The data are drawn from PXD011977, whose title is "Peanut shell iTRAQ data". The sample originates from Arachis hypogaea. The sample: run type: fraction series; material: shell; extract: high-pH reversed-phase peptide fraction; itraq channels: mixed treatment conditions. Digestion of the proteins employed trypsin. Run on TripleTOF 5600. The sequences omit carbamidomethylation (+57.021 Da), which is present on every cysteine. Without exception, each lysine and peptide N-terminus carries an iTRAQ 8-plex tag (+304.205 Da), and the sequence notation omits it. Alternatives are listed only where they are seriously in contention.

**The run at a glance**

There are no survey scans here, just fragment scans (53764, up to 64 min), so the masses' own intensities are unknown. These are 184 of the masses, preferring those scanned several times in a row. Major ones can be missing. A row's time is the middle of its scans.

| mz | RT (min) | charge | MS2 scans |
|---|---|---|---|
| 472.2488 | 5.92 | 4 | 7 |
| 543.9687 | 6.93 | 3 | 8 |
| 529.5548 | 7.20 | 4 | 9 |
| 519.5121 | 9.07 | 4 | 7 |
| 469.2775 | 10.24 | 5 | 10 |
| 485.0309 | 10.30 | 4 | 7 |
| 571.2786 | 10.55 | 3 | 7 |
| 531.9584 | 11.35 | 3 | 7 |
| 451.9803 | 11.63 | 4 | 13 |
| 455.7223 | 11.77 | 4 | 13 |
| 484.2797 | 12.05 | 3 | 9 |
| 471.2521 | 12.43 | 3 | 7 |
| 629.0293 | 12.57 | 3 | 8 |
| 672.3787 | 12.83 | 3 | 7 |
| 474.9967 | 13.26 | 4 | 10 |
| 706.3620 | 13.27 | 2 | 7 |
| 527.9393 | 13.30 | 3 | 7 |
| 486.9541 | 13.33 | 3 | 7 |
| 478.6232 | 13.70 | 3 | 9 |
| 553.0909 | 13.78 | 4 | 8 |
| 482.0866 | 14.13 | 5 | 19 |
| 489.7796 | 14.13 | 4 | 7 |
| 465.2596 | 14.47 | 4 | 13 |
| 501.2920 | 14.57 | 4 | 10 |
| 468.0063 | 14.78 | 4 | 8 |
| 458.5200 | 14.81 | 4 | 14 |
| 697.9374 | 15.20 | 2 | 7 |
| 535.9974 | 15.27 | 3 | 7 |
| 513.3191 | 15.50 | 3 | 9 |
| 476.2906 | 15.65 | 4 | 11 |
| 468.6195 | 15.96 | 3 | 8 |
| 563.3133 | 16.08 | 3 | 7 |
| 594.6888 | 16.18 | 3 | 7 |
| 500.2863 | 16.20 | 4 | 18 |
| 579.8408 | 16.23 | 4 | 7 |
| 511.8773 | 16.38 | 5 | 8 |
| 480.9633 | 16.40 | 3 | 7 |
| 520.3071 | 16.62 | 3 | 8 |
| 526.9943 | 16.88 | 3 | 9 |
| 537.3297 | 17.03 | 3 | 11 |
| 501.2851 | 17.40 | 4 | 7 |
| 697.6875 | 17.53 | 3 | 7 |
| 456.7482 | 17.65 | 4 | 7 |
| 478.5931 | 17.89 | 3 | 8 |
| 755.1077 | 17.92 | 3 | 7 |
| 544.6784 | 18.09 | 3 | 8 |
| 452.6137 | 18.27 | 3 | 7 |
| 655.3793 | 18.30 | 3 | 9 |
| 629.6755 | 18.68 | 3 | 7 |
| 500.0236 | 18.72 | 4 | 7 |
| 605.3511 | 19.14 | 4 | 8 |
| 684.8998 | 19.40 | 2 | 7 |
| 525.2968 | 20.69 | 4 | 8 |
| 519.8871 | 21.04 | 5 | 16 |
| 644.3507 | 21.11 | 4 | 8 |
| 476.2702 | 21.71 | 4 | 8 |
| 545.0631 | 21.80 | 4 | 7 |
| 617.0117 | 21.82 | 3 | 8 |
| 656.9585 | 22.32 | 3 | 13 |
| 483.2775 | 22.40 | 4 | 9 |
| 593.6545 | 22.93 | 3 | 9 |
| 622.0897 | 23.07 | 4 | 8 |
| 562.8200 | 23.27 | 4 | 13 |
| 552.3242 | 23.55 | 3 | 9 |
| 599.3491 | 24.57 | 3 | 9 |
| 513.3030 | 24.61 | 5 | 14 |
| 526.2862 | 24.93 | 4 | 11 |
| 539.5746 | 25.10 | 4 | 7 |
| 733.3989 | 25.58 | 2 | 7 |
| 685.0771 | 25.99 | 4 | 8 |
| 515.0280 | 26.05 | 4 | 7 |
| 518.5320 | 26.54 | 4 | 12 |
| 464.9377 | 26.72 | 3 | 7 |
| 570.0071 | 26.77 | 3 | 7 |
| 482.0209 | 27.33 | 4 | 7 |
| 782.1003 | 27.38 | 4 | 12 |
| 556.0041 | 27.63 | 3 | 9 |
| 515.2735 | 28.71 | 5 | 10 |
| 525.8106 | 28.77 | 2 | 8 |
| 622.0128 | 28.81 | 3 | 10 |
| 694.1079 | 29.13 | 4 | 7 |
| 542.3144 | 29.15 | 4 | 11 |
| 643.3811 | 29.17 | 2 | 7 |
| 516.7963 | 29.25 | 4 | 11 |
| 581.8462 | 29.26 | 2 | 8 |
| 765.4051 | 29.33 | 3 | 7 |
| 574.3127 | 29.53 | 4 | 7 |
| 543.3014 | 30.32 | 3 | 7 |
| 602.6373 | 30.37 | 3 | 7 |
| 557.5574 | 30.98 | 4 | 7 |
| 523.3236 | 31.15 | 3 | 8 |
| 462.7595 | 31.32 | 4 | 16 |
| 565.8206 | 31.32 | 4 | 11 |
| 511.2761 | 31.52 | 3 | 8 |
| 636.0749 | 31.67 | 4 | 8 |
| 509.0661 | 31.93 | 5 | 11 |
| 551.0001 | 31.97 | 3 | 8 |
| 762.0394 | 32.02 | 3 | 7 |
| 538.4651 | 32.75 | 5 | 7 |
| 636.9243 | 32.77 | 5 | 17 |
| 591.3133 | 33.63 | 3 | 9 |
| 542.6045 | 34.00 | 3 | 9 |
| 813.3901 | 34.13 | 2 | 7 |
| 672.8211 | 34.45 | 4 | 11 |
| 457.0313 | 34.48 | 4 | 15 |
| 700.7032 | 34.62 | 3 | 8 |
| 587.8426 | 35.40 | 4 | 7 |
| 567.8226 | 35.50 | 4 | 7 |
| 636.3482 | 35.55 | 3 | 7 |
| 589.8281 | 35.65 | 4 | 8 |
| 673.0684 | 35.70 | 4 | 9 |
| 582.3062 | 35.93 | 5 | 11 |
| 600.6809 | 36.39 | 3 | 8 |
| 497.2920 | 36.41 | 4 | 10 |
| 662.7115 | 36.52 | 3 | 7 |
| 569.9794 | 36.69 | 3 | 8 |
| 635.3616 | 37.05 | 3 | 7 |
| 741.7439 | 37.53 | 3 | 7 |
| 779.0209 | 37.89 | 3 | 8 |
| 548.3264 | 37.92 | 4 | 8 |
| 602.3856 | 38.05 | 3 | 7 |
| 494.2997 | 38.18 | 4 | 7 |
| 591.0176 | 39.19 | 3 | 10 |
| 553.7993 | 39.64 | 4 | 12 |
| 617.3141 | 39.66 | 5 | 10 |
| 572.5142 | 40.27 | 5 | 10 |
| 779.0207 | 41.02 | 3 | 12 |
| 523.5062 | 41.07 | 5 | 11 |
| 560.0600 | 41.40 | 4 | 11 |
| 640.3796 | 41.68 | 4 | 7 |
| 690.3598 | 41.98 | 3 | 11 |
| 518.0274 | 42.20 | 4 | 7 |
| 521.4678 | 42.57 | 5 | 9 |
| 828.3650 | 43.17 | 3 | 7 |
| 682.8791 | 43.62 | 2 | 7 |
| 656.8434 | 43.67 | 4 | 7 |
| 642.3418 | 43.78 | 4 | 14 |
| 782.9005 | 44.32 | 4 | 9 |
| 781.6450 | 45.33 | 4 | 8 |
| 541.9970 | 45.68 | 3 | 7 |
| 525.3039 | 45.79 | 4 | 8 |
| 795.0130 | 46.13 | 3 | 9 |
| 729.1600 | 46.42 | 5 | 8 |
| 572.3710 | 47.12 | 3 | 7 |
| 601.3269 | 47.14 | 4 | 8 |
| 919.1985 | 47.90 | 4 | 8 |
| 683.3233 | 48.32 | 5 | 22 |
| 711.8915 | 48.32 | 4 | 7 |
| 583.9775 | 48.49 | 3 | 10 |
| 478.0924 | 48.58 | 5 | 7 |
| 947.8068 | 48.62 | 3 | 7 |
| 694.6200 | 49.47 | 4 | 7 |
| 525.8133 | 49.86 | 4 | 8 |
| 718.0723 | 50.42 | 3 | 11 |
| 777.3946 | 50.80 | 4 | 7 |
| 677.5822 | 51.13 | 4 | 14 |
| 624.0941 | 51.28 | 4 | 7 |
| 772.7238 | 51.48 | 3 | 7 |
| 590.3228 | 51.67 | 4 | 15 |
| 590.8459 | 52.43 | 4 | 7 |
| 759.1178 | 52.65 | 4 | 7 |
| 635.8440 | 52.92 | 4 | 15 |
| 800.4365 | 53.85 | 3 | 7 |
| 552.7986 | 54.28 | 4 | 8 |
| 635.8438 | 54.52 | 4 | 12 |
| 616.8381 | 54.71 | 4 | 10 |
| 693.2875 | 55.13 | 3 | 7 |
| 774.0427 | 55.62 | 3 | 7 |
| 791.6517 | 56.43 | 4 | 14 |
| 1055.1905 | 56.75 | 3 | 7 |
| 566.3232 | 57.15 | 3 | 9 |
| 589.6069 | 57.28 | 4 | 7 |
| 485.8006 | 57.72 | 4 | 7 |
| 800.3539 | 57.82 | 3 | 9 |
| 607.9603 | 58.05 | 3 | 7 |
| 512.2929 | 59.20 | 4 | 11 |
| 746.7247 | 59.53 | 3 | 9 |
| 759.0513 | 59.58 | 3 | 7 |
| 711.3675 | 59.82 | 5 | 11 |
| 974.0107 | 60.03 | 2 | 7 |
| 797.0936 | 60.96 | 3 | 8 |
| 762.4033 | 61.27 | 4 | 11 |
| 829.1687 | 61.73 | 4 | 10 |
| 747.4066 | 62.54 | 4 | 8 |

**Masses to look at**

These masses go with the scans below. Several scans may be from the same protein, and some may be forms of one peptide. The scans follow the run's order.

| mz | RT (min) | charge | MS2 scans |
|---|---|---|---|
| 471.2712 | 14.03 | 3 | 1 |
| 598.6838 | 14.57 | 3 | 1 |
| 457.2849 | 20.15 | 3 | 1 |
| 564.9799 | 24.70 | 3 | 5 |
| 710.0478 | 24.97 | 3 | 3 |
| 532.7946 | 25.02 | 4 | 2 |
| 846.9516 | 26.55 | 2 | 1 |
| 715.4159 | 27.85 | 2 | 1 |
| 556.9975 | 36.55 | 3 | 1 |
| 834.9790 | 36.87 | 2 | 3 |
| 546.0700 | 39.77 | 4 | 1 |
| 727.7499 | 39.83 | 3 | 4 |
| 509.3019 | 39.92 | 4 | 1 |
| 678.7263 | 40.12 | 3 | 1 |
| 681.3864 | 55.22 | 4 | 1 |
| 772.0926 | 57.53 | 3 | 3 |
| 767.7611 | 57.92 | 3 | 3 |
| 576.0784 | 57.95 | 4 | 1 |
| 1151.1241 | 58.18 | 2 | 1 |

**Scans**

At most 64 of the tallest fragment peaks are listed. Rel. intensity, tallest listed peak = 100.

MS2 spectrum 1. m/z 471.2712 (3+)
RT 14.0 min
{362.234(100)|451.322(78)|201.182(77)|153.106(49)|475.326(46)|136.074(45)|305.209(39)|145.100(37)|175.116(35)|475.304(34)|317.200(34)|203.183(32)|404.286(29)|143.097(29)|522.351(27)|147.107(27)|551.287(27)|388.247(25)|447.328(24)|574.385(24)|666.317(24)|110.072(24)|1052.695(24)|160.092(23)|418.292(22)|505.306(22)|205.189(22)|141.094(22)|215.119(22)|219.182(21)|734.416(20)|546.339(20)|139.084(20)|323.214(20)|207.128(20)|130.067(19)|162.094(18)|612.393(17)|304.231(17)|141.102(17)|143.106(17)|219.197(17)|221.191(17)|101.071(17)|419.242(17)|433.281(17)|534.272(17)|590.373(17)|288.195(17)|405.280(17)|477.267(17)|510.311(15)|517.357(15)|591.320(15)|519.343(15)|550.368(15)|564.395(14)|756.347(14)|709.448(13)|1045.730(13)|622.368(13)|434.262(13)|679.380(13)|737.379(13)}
Assignment: GLVTADVNYR
Posterior probability: 95%
Protein: Chitinase domain-containing protein 1 (Ahy_B06g081449, A0A444YL79)
Explained peaks: immonium Y (136.074) | y1 (175.116) | whole tag (305.209) | b1 (362.234) | a2 (447.328) | b2 (475.326) | y4-NH3 (534.272) | y4 (551.287) | b3 (574.385) | y5 (666.317)

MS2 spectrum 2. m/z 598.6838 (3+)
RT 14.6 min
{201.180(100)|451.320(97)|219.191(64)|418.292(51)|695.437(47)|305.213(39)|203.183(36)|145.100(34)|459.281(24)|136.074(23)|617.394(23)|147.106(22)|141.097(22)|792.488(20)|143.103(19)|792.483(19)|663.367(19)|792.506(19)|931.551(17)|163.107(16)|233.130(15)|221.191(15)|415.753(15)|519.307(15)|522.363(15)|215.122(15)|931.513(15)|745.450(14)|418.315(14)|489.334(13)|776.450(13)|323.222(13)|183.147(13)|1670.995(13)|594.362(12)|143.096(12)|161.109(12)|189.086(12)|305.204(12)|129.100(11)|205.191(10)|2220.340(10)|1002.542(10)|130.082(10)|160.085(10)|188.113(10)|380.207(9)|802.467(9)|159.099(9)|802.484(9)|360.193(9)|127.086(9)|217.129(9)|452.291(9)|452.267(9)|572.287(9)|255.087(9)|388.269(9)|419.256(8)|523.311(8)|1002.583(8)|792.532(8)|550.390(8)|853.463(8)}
Assignment: IAQQGEAPPFK
Posterior probability: 99%
Protein: PROP1-like PPR domain-containing protein (Ahy_B06g086126, A0A444YWU7)
Explained peaks: whole tag (305.213) | b1 (418.292) | y1 (451.320) | b2 (489.334) | b3 (617.394) | y3 (695.437) | b4 (745.450) | y4 (792.488) | b5 (802.467) | b6 (931.513) | b7 (1002.542)

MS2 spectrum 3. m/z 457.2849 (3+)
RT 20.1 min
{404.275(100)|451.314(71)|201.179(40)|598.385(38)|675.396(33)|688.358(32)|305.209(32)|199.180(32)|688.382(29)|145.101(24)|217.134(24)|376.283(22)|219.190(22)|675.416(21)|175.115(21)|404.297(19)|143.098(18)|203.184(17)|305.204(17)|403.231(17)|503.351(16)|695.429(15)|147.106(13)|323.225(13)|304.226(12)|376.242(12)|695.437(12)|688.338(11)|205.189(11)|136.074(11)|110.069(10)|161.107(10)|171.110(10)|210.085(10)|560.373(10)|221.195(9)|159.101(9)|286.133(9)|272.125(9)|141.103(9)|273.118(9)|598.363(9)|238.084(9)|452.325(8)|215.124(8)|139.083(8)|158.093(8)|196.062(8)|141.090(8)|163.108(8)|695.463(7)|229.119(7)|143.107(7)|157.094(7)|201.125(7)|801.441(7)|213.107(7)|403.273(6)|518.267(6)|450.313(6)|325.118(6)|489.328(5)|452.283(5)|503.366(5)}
Assignment: VVGDPFK
Posterior probability: 99%
Protein: aldehyde dehydrogenase (NAD(+)) (Ahy_B01g054897, A0A445AUI1)
Explained peaks: int VGD (272.125) | a1 (376.283) | b1 (404.275) | y1 (451.314) | b2 (503.351) | b3 (560.373) | y2 (598.385) | b4 (675.396) | y3 (695.437)

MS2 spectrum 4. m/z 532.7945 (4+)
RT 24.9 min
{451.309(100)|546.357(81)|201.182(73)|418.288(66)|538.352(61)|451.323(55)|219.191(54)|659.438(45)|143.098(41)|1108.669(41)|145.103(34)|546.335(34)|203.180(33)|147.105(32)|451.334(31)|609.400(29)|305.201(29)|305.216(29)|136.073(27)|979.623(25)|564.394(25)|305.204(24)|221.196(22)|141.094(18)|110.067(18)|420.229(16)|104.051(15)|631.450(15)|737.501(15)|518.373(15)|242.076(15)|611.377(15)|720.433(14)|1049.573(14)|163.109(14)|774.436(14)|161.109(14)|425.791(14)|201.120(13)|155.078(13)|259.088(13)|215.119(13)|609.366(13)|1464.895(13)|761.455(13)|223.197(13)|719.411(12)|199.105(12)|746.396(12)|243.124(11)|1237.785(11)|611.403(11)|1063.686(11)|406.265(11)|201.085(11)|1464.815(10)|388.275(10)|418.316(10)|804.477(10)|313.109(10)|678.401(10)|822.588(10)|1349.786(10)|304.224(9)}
Assignment: LQLMGSDAAEAQASK
Posterior probability: 90%
Protein: ABC transporter domain-containing protein (Ahy_B01g054655, A0A445AU38)
Explained peaks: immonium M (104.051) | y3++ (305.201) | whole tag (305.216) | y1 (451.323) | a2 (518.373) | y2 (538.352) | b2 (546.357) | y3 (609.400) | a3 (631.450) | b3 (659.438) | y4-NH3 (720.433) | b7 (1049.573)

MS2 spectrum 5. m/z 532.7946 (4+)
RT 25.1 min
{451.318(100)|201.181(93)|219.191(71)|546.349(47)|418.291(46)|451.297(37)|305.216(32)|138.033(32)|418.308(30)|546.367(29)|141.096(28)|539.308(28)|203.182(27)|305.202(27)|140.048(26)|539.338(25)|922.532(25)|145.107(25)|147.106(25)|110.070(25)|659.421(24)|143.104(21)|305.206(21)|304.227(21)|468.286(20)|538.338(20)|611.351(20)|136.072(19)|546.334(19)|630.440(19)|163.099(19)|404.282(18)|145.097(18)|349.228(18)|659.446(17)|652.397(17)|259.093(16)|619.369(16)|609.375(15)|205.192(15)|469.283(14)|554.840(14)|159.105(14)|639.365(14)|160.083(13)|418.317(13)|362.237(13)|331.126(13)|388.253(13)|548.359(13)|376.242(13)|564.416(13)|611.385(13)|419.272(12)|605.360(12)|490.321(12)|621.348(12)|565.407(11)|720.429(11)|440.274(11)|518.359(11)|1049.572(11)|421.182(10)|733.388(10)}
The same precursor as scan 4 and at about the same time. Shared peaks include that scan's b2, b3, b7, y1 and y3++.
Assignment: LQLMGSDAAEAQASK
Posterior probability: 90%
Protein: ABC transporter domain-containing protein (Ahy_B01g054655, A0A445AU38)
Explained peaks: y3++ (305.202) | b1 (418.291) | y1 (451.318) | a2 (518.359) | b2 (546.349) | y3 (609.375) | b3 (659.446) | y4-NH3 (720.429) | b7 (1049.572)

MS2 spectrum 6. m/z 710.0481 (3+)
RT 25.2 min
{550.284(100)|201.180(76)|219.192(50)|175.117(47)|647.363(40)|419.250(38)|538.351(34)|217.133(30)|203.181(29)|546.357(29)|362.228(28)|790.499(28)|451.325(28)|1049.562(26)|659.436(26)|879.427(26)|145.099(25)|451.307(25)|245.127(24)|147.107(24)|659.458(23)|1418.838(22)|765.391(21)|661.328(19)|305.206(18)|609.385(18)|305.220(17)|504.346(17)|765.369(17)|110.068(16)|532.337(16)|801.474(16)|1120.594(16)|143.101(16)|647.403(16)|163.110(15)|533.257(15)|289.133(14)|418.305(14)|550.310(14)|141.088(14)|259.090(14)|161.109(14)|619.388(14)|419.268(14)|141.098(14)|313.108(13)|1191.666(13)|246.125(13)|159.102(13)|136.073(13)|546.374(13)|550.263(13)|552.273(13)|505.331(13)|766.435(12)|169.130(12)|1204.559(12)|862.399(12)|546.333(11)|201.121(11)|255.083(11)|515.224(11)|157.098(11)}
Same neutral mass as scan 4, in a different charge state and at about the same time. Recurring here: scan 4's b2, b3, b7, y1, y2 and y3.
Assignment: LQLMGSDAAEAQASK
Posterior probability: 99%
Protein: ABC transporter domain-containing protein (Ahy_B01g054655, A0A445AU38)
Explained peaks: b1 (418.305) | y1 (451.325) | y2 (538.351) | b2 (546.357) | y3 (609.385) | b3 (659.436) | y11-NH3++ (661.328) | b7 (1049.562) | b8 (1120.594)

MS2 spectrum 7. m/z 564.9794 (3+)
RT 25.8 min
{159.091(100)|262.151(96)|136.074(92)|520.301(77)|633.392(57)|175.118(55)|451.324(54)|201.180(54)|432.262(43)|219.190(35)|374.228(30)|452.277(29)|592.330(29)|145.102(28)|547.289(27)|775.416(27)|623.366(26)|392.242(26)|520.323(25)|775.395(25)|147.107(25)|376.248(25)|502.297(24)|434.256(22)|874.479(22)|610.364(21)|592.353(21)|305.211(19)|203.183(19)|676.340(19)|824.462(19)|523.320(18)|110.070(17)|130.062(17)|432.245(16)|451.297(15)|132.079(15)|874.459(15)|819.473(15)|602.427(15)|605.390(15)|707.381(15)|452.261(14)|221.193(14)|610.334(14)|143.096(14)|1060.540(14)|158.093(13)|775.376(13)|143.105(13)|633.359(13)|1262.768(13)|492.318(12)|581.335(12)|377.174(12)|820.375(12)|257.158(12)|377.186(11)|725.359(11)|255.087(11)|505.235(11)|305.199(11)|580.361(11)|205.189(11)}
Assignment: SQIWVVEDGTVR
Posterior probability: 99%
Protein: ABC transporter domain-containing protein (Ahy_B01g054655, A0A445AU38)
Explained peaks: y1-NH3 (158.093) | immonium W (159.091) | y1 (175.118) | y2-NH3 (257.158) | whole tag (305.211) | b1 (392.242) | y4 (432.262) | b2-H2O (502.297) | b2 (520.301) | y5 (547.289) | a3 (605.390) | b3 (633.392) | y7 (775.395) | b4 (819.473) | y8 (874.459) | y9 (1060.540)

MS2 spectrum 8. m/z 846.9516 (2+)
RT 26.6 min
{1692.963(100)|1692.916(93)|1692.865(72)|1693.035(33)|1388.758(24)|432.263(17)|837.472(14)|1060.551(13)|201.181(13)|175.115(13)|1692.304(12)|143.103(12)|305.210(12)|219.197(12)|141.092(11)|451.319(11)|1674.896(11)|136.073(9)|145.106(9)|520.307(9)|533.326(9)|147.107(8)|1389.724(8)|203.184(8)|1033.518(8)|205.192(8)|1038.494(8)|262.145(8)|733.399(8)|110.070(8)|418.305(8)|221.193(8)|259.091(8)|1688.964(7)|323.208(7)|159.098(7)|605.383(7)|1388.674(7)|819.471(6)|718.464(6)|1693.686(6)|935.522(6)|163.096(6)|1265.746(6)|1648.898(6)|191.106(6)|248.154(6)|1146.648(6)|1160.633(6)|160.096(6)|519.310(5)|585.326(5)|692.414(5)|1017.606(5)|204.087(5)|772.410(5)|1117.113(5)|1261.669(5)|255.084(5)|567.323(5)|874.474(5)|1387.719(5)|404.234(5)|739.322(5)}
The same neutral mass as scan 7, at another charge. Recurring here: that scan's b2, b4, y4, y8 and y9.
Assignment: SQIWVVEDGTVR
Posterior probability: 90%
Protein: ABC transporter domain-containing protein (Ahy_B01g054655, A0A445AU38)
Explained peaks: y4 (432.263) | b2 (520.307) | a3 (605.383) | b4 (819.471) | y8 (874.474) | b6 (1017.606) | y9 (1060.551) | b7 (1146.648) | b8 (1261.669)

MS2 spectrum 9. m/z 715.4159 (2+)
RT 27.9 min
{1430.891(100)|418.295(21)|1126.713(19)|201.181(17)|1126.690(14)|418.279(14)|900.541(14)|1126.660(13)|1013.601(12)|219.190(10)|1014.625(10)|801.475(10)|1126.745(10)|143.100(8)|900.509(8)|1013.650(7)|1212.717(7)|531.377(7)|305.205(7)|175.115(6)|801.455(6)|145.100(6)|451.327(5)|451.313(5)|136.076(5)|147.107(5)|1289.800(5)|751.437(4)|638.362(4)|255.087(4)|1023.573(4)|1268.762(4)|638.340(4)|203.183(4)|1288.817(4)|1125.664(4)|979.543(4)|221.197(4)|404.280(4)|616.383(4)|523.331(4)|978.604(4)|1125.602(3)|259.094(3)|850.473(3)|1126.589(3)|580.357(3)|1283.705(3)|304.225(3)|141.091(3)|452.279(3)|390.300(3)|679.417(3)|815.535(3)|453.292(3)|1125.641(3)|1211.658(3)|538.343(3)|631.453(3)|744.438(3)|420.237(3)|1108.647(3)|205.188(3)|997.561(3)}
Assignment: FADLVEK
Posterior probability: 60%
Protein: aldehyde dehydrogenase (NAD(+)) (Ahy_B01g054897, A0A445AUI1), if the peptide is right
Explained peaks: y1 (451.313) | b1 (452.279) | y2 (580.357) | b3 (638.340) | y3 (679.417) | b4 (751.437) | b6 (979.543)

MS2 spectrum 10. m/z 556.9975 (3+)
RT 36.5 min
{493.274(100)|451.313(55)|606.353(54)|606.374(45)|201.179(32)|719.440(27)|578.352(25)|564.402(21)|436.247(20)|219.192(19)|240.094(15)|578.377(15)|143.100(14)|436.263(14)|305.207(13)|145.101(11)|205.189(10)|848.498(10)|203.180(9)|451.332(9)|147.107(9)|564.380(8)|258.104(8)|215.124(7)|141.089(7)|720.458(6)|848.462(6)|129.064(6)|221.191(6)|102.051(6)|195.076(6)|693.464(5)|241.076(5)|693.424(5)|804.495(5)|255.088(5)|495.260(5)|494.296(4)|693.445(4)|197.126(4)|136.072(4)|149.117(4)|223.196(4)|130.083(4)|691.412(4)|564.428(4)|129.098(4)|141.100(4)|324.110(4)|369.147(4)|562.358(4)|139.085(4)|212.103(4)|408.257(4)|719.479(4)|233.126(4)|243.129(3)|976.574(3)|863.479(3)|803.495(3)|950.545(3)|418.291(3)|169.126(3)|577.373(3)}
Assignment: MGIIEQELK
Posterior probability: 99%
Protein: 40S ribosomal protein (Ahy_A10g047548, A0A444X8I3)
Explained peaks: a1 (408.257) | b1 (436.247) | y1 (451.313) | b2 (493.274) | y2 (564.402) | b3 (606.353) | y3 (693.445) | b4 (719.440) | y4-H2O (803.495) | b5 (848.498) | y5 (950.545)

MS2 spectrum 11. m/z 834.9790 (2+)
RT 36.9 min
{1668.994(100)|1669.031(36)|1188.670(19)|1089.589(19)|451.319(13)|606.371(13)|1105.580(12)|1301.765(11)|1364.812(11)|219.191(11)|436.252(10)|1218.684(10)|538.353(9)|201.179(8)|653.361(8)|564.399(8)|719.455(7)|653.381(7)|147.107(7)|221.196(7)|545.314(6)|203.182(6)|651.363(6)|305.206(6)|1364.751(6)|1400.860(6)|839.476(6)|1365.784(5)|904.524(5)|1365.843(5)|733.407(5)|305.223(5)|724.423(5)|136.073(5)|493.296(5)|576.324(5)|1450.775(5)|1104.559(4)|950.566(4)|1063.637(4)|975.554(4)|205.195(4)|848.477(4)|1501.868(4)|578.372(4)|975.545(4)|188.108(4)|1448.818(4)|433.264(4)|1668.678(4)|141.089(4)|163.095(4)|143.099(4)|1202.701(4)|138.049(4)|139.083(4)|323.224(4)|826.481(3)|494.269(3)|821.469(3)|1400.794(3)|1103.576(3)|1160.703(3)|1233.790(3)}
The same neutral mass as scan 10, in a different charge state and at about the same time. Recurring here: scan 10's b1, b4, y1 and y2.
Assignment: MGIIEQELK
Posterior probability: 90%
Protein: 40S ribosomal protein (Ahy_A10g047548, A0A444X8I3)
Explained peaks: b1 (436.252) | y1 (451.319) | y2 (564.399) | a3 (578.372) | b4 (719.455) | precursor-NH3++ (826.481) | b5 (848.477) | y6 (1063.637) | b7 (1105.580) | b8 (1218.684)

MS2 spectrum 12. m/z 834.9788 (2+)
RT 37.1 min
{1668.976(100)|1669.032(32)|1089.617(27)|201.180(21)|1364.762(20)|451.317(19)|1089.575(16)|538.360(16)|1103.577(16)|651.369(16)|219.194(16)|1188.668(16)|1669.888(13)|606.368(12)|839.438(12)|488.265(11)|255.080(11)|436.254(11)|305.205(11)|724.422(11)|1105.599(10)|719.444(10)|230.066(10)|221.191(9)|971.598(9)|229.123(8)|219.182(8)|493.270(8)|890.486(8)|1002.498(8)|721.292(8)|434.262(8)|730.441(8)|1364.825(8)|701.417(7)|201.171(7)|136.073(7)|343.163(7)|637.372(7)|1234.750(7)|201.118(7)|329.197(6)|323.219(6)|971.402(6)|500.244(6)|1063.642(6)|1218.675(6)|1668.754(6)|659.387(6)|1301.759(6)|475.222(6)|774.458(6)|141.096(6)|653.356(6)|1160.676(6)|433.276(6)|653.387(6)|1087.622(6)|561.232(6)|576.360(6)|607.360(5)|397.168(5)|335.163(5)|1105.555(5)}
The same precursor as scan 11 and at about the same time. Shared peaks include that scan's b1, b4, b7, b8, y1 and y6.
Assignment: MGIIEQELK
Posterior probability: 90%
Protein: 40S ribosomal protein (Ahy_A10g047548, A0A444X8I3)
Explained peaks: b1 (436.254) | y1 (451.317) | b2 (493.270) | b3 (606.368) | b4 (719.444) | y6 (1063.642) | b7 (1105.599) | b8 (1218.675) | precursor (1668.976)

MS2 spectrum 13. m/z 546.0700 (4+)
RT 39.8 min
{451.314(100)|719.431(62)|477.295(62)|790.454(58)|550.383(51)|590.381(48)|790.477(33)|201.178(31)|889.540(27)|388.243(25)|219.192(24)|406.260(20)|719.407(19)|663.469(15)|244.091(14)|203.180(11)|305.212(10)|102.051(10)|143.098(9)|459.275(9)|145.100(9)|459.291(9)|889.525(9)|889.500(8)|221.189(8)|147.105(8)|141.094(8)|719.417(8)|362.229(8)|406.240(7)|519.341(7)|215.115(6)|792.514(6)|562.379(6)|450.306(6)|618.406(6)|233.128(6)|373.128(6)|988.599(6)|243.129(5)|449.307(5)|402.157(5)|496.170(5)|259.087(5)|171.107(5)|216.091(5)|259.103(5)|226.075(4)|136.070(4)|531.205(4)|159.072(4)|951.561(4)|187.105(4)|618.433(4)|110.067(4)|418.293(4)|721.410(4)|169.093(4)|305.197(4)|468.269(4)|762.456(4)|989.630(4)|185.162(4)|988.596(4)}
Assignment: TALEAVVSANEELVK
Posterior probability: 99%
Protein: ABC transporter domain-containing protein (Ahy_B01g054655, A0A445AU38)
Explained peaks: int VS (187.105) | int NE (244.091) | whole tag (305.212) | y4-NH3++ (388.243) | int SANE (402.157) | b1 (406.260) | a2 (449.307) | y1 (451.314) | b2-H2O (459.291) | b2 (477.295) | y2 (550.383) | a3 (562.379) | b3 (590.381) | y3 (663.469) | b4 (719.417) | b5 (790.454) | y4 (792.514) | b6 (889.525) | b7 (988.599)

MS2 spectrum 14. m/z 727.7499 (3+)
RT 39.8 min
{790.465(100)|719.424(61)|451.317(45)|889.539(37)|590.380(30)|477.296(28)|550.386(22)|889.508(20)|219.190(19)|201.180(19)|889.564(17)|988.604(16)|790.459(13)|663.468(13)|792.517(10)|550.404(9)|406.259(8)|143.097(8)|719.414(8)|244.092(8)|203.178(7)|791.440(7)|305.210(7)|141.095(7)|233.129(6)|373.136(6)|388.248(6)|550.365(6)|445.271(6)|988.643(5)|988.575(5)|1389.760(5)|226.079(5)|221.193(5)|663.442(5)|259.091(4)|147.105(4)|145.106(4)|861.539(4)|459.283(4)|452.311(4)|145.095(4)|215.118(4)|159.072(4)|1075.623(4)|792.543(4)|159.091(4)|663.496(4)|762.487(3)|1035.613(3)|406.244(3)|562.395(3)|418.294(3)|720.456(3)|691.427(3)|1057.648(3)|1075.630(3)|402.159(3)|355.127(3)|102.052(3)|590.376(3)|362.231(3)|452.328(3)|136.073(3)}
The same neutral mass as scan 13, in a different charge state and at about the same time. Recurring here: scan 13's b4, b5, b6, b7, y1, y2, y3 and y4.
Assignment: TALEAVVSANEELVK
Posterior probability: 99%
Protein: ABC transporter domain-containing protein (Ahy_B01g054655, A0A445AU38)
Explained peaks: int NE (244.092) | int EE (259.091) | int NEE-H2O (355.127) | int NEE (373.136) | y4-NH3++ (388.248) | int SANE (402.159) | b1 (406.259) | y1 (451.317) | b2-H2O (459.283) | b2 (477.296) | y2 (550.386) | a3 (562.395) | b3 (590.380) | y3 (663.468) | a4 (691.427) | b4 (719.424) | b5 (790.459) | y4 (792.517) | a6 (861.539) | b6 (889.539) | b7 (988.604) | y6 (1035.613) | b8 (1075.630) | b11 (1389.760)

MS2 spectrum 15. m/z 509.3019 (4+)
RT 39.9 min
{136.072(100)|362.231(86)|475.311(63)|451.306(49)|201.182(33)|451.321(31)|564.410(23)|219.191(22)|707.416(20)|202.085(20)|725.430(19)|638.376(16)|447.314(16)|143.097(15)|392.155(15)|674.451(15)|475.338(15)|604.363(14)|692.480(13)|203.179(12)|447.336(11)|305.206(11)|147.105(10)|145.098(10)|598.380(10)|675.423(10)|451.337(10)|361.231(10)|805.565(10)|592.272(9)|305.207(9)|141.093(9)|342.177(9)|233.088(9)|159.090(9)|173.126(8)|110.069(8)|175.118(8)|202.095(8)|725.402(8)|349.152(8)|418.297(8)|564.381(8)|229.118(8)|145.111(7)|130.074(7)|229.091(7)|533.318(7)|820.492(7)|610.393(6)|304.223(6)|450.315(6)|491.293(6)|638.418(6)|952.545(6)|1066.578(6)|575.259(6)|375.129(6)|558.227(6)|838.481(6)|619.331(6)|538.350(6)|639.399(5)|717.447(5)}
Assignment: GIYSLNNYLQIK
Posterior probability: 99%
Protein: aldehyde dehydrogenase (NAD(+)) (Ahy_B01g054897, A0A445AUI1)
Explained peaks: immonium Y (136.072) | int LNN (342.177) | b1 (362.231) | int NNY (392.155) | a2 (447.314) | y1 (451.321) | b2 (475.311) | y6-NH3++ (533.318) | y2 (564.410) | a3 (610.393) | b3 (638.376) | y3-H2O (674.451) | y3-NH3 (675.423) | b4-H2O (707.416) | b4 (725.402) | b5-H2O (820.492) | b5 (838.481) | b6 (952.545) | b7 (1066.578)

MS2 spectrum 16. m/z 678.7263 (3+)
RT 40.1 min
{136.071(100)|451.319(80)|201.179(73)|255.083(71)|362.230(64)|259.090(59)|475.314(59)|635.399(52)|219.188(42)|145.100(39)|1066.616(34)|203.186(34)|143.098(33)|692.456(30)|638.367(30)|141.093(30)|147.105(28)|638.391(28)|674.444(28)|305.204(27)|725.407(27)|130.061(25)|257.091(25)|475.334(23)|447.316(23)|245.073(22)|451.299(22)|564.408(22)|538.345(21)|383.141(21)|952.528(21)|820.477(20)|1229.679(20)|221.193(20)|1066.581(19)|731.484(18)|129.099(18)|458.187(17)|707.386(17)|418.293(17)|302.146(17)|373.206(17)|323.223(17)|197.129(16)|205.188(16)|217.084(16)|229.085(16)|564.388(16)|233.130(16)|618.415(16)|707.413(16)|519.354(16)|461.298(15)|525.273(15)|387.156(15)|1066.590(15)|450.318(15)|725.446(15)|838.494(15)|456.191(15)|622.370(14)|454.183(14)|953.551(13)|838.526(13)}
The same neutral mass as scan 15, at another charge and at about the same time. Shared peaks include that scan's b2, b3, b4, b5, b6, b7, y1 and y2.
Assignment: GIYSLNNYLQIK
Posterior probability: 99%
Protein: aldehyde dehydrogenase (NAD(+)) (Ahy_B01g054897, A0A445AUI1)
Explained peaks: b1 (362.230) | a2 (447.316) | y1 (451.319) | b2 (475.314) | y2 (564.408) | b3 (638.391) | y3-H2O (674.444) | y3 (692.456) | b4-H2O (707.413) | b4 (725.407) | b5-H2O (820.477) | b5 (838.494) | b6 (952.528) | b7 (1066.581)

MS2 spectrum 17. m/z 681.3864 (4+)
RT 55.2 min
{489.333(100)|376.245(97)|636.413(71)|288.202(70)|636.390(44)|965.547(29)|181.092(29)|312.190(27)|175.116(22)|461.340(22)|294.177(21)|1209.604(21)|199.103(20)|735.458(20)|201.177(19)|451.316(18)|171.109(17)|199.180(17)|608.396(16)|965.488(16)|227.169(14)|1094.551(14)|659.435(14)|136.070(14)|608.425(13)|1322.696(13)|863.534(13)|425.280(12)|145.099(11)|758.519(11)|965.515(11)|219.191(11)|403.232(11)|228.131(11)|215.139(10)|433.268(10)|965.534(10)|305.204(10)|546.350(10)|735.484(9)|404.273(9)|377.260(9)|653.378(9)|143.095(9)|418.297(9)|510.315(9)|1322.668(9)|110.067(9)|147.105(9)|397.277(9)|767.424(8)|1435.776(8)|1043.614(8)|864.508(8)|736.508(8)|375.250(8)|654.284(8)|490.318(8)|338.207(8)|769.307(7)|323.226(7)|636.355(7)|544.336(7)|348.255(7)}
Assignment: ALFVQPTLLLLDEPTNHLDLR
Posterior probability: 99%
Protein: ABC transporter domain-containing protein (Ahy_B01g054655, A0A445AU38)
Explained peaks: y1 (175.116) | int TL (215.139) | y2 (288.202) | int PTL (312.190) | a1 (348.255) | b1 (376.245) | y3 (403.232) | a2 (461.340) | b2 (489.333) | a3 (608.396) | y5-NH3 (636.355) | b3 (636.413) | y5 (653.378) | b4 (735.458) | y6 (767.424) | b5 (863.534) | y8 (965.515) | b7-H2O (1043.614) | y9 (1094.551) | y10 (1209.604) | y11 (1322.668) | y12 (1435.776)

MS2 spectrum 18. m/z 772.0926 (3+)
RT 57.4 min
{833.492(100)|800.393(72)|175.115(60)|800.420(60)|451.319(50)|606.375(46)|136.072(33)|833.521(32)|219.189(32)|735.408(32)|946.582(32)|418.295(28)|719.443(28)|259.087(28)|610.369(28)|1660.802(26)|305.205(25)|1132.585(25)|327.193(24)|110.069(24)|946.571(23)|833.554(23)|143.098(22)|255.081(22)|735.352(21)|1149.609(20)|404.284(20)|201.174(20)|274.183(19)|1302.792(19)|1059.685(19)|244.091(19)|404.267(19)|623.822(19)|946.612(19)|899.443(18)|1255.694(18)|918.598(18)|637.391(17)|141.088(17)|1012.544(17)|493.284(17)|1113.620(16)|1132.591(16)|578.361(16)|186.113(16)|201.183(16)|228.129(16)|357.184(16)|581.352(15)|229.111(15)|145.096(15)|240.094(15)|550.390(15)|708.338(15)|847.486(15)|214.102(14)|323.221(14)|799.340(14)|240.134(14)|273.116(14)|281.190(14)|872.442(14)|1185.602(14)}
Assignment: STLLNLLAGDLVPNEGEVR
Posterior probability: 99%
Protein: a variant or close relative of ABC transporter domain-containing protein (Ahy_B01g054655, A0A445AU38)
Explained peaks: y1 (175.115) | int AGD (244.091) | y2 (274.183) | b2 (493.284) | b3 (606.375) | b4 (719.443) | y7 (800.393) | b5 (833.492) | y8 (899.443) | b6 (946.582) | y9 (1012.544) | b7 (1059.685)

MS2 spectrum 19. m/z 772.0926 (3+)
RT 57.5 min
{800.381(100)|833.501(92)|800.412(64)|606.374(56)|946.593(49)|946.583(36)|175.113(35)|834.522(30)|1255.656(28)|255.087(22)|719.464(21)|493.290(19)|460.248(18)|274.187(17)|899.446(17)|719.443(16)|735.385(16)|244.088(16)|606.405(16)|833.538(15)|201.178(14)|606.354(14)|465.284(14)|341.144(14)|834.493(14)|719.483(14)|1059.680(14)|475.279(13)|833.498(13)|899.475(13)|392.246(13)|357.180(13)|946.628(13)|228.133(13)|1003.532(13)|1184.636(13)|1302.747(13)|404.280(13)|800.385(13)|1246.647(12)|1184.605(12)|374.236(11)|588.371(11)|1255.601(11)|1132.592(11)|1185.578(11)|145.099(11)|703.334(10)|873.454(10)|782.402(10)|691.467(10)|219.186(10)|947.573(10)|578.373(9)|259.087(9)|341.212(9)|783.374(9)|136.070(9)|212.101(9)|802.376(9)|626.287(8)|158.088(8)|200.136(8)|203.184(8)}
Same precursor as scan 18 and at about the same time. Recurring here: scan 18's b2, b3, b5, b6, b7, y2, y7 and y8.
Assignment: STLLNLLAGDLVPNEGEVR
Posterior probability: 99%
Protein: a variant or close relative of ABC transporter domain-containing protein (Ahy_B01g054655, A0A445AU38)
Explained peaks: y2 (274.187) | int PNE (341.144) | b1 (392.246) | y4 (460.248) | b2-H2O (475.279) | b2 (493.290) | a3 (578.373) | b3-H2O (588.371) | b3 (606.374) | a4 (691.467) | y6 (703.334) | b4 (719.464) | y7-NH3 (783.374) | y7 (800.385) | b5 (833.501) | y8 (899.446) | b6 (946.583) | b7 (1059.680) | y11 (1184.605) | b10 (1302.747)

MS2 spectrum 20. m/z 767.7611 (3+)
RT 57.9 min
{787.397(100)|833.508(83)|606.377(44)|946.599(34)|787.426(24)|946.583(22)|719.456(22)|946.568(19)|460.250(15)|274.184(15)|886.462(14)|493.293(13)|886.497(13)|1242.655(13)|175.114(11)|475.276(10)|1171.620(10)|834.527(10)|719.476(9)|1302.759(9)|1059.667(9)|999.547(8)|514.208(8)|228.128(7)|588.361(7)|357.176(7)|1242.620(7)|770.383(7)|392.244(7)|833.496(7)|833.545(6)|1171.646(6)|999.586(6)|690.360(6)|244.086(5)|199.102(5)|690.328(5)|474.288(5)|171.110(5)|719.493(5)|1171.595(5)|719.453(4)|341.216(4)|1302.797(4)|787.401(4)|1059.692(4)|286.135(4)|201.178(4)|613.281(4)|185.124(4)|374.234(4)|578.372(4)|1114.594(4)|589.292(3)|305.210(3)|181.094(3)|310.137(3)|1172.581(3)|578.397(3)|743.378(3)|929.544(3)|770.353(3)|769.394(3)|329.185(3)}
Assignment: STLLNLLAGDLVPTEGEVR
Posterior probability: 99%
Protein: ABC transporter domain-containing protein (Ahy_B01g054655, A0A445AU38)
Explained peaks: y2 (274.184) | whole tag (305.210) | int LLN (341.216) | int LAGD (357.176) | b1 (392.244) | y4 (460.250) | b2-H2O (475.276) | b2 (493.293) | a3 (578.372) | b3-H2O (588.361) | y5 (589.292) | b3 (606.377) | int PTEGEV (613.281) | b4 (719.456) | y7-H2O (769.394) | y7-NH3 (770.383) | y7 (787.397) | b5 (833.508) | y8 (886.462) | b6-NH3 (929.544) | b6 (946.583) | y9 (999.547) | b7 (1059.667) | y10 (1114.594) | y11 (1171.595) | y12 (1242.620) | b10 (1302.759)

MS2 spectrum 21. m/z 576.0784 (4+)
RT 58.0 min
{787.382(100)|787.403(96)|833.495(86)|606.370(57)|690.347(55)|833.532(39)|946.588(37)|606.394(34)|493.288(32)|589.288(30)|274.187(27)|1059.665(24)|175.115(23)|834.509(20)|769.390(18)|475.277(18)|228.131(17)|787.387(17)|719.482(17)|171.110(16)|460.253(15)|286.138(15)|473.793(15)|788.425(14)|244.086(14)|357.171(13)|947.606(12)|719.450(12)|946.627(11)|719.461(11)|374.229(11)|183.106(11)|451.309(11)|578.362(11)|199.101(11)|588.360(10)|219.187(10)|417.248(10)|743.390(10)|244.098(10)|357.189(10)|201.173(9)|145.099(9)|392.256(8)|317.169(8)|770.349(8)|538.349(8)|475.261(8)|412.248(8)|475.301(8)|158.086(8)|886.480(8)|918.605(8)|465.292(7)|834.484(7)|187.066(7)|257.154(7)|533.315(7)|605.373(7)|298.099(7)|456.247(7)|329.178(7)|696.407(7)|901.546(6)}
Same neutral mass as scan 20, at another charge and at about the same time. The peaks in common include that scan's b5, b6, b7, y2, y4, y5, y7 and y8.
Assignment: STLLNLLAGDLVPTEGEVR
Posterior probability: 99%
Protein: ABC transporter domain-containing protein (Ahy_B01g054655, A0A445AU38)
Explained peaks: y2 (274.187) | int GDL (286.138) | y4 (460.253) | a2 (465.292) | b2-H2O (475.277) | b2 (493.288) | b3-H2O (588.360) | y5 (589.288) | b3 (606.370) | y6 (690.347) | b4 (719.461) | y7-H2O (769.390) | y7 (787.387) | b5 (833.495) | y8 (886.480) | b6 (946.588) | b7 (1059.665)

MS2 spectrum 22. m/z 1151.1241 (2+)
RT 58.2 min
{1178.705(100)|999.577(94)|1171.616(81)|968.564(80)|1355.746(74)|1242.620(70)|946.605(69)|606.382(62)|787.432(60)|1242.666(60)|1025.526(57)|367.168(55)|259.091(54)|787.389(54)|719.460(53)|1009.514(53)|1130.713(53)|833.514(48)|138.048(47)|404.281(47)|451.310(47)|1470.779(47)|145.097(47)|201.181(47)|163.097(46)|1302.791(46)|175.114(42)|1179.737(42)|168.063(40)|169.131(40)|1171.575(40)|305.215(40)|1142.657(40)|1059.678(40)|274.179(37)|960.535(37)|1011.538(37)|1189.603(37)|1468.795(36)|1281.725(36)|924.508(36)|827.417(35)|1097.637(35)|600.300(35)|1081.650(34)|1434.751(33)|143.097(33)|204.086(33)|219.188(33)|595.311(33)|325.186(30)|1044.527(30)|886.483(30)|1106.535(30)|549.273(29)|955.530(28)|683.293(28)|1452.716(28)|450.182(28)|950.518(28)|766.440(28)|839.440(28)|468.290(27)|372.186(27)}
Same neutral mass as scan 20, in a different charge state and at about the same time. Recurring here: that scan's b3, b4, b5, b7, y7, y11 and y12.
Assignment: STLLNLLAGDLVPTEGEVR
Posterior probability: 90%
Protein: ABC transporter domain-containing protein (Ahy_B01g054655, A0A445AU38)
Explained peaks: whole tag (305.215) | y10-NH3++ (549.273) | b3 (606.382) | b4 (719.460) | y7 (787.389) | b5 (833.514) | b6 (946.605) | y18++ (955.530) | b7 (1059.678) | b8 (1130.713) | precursor-NH3++ (1142.657) | y11 (1171.575) | y12 (1242.620) | y14 (1468.795)

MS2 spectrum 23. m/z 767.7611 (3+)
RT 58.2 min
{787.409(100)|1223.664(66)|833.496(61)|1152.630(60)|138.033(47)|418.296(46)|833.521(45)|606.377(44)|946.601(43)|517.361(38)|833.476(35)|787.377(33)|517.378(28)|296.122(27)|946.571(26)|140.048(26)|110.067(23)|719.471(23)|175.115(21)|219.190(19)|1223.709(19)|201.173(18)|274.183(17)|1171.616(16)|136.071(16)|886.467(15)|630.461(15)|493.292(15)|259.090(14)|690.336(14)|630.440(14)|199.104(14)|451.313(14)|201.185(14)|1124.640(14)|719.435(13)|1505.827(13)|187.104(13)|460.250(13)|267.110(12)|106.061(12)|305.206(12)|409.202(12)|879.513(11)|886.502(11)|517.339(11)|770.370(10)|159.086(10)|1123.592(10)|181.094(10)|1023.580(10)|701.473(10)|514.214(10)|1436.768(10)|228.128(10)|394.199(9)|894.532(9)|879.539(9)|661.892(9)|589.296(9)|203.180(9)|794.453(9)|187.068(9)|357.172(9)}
Same precursor as scan 20 and at about the same time. The peaks in common include scan 20's b5, b6, y2, y4, y5, y7, y8 and y11.
Assignment: STLLNLLAGDLVPTEGEVR
Posterior probability: 99%
Protein: ABC transporter domain-containing protein (Ahy_B01g054655, A0A445AU38)
Explained peaks: y2 (274.183) | y7++ (394.199) | y4 (460.250) | b2 (493.292) | int PTEGE (514.214) | y5 (589.296) | b3 (606.377) | y6 (690.336) | b4 (719.471) | y7-NH3 (770.370) | y7 (787.409) | b5 (833.496) | y8 (886.467) | b6 (946.601) | y11 (1171.616)

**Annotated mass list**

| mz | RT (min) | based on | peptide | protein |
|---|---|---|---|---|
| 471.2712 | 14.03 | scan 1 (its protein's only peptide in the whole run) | GLVTADVNYR | Chitinase domain-containing protein 1 (A0A444YL79) (rests on one peptide) |
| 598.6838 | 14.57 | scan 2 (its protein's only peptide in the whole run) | IAQQGEAPPFK | PROP1-like PPR domain-containing protein (A0A444YWU7) (rests on one peptide) |
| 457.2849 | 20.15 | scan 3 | VVGDPFK | aldehyde dehydrogenase (NAD(+)) (A0A445AUI1) |
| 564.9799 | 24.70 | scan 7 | SQIWVVEDGTVR | ABC transporter domain-containing protein (A0A445AU38) |
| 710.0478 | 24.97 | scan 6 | LQLMGSDAAEAQASK | ABC transporter domain-containing protein (A0A445AU38) |
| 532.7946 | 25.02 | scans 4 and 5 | LQLMGSDAAEAQASK | ABC transporter domain-containing protein (A0A445AU38) |
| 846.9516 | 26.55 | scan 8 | SQIWVVEDGTVR | ABC transporter domain-containing protein (A0A445AU38) |
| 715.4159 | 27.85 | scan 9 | FADLVEK (uncertain) | aldehyde dehydrogenase (NAD(+)) (A0A445AUI1), if the peptide is right |
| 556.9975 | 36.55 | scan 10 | MGIIEQELK | 40S ribosomal protein (A0A444X8I3) |
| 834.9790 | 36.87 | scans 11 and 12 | MGIIEQELK | 40S ribosomal protein (A0A444X8I3) |
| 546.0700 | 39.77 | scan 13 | TALEAVVSANEELVK | ABC transporter domain-containing protein (A0A445AU38) |
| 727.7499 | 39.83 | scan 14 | TALEAVVSANEELVK | ABC transporter domain-containing protein (A0A445AU38) |
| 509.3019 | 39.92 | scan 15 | GIYSLNNYLQIK | aldehyde dehydrogenase (NAD(+)) (A0A445AUI1) |
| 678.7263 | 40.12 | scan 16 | GIYSLNNYLQIK | aldehyde dehydrogenase (NAD(+)) (A0A445AUI1) |
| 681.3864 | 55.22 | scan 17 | ALFVQPTLLLLDEPTNHLDLR | ABC transporter domain-containing protein (A0A445AU38) |
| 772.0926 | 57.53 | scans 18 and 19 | STLLNLLAGDLVPNEGEVR | a variant or close relative of ABC transporter domain-containing protein (A0A445AU38) |
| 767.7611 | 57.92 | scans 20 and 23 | STLLNLLAGDLVPTEGEVR | ABC transporter domain-containing protein (A0A445AU38) |
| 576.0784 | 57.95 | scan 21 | STLLNLLAGDLVPTEGEVR | ABC transporter domain-containing protein (A0A445AU38) |
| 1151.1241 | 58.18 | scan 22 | STLLNLLAGDLVPTEGEVR | ABC transporter domain-containing protein (A0A445AU38) |

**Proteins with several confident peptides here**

- Scans 3, 15 and 16: 2 peptides of aldehyde dehydrogenase (NAD(+)) (Ahy_B01g054897, A0A445AUI1). These scans cover residues 369-375 and 517-528 of its 540 residues. Scan 9 may belong here too.
- Scans 4, 5, 6, 7, 8, 13, 14, 17, 18, 19, 20, 21, 22 and 23: 6 peptides of ABC transporter domain-containing protein (Ahy_B01g054655, A0A445AU38) or of its close relatives.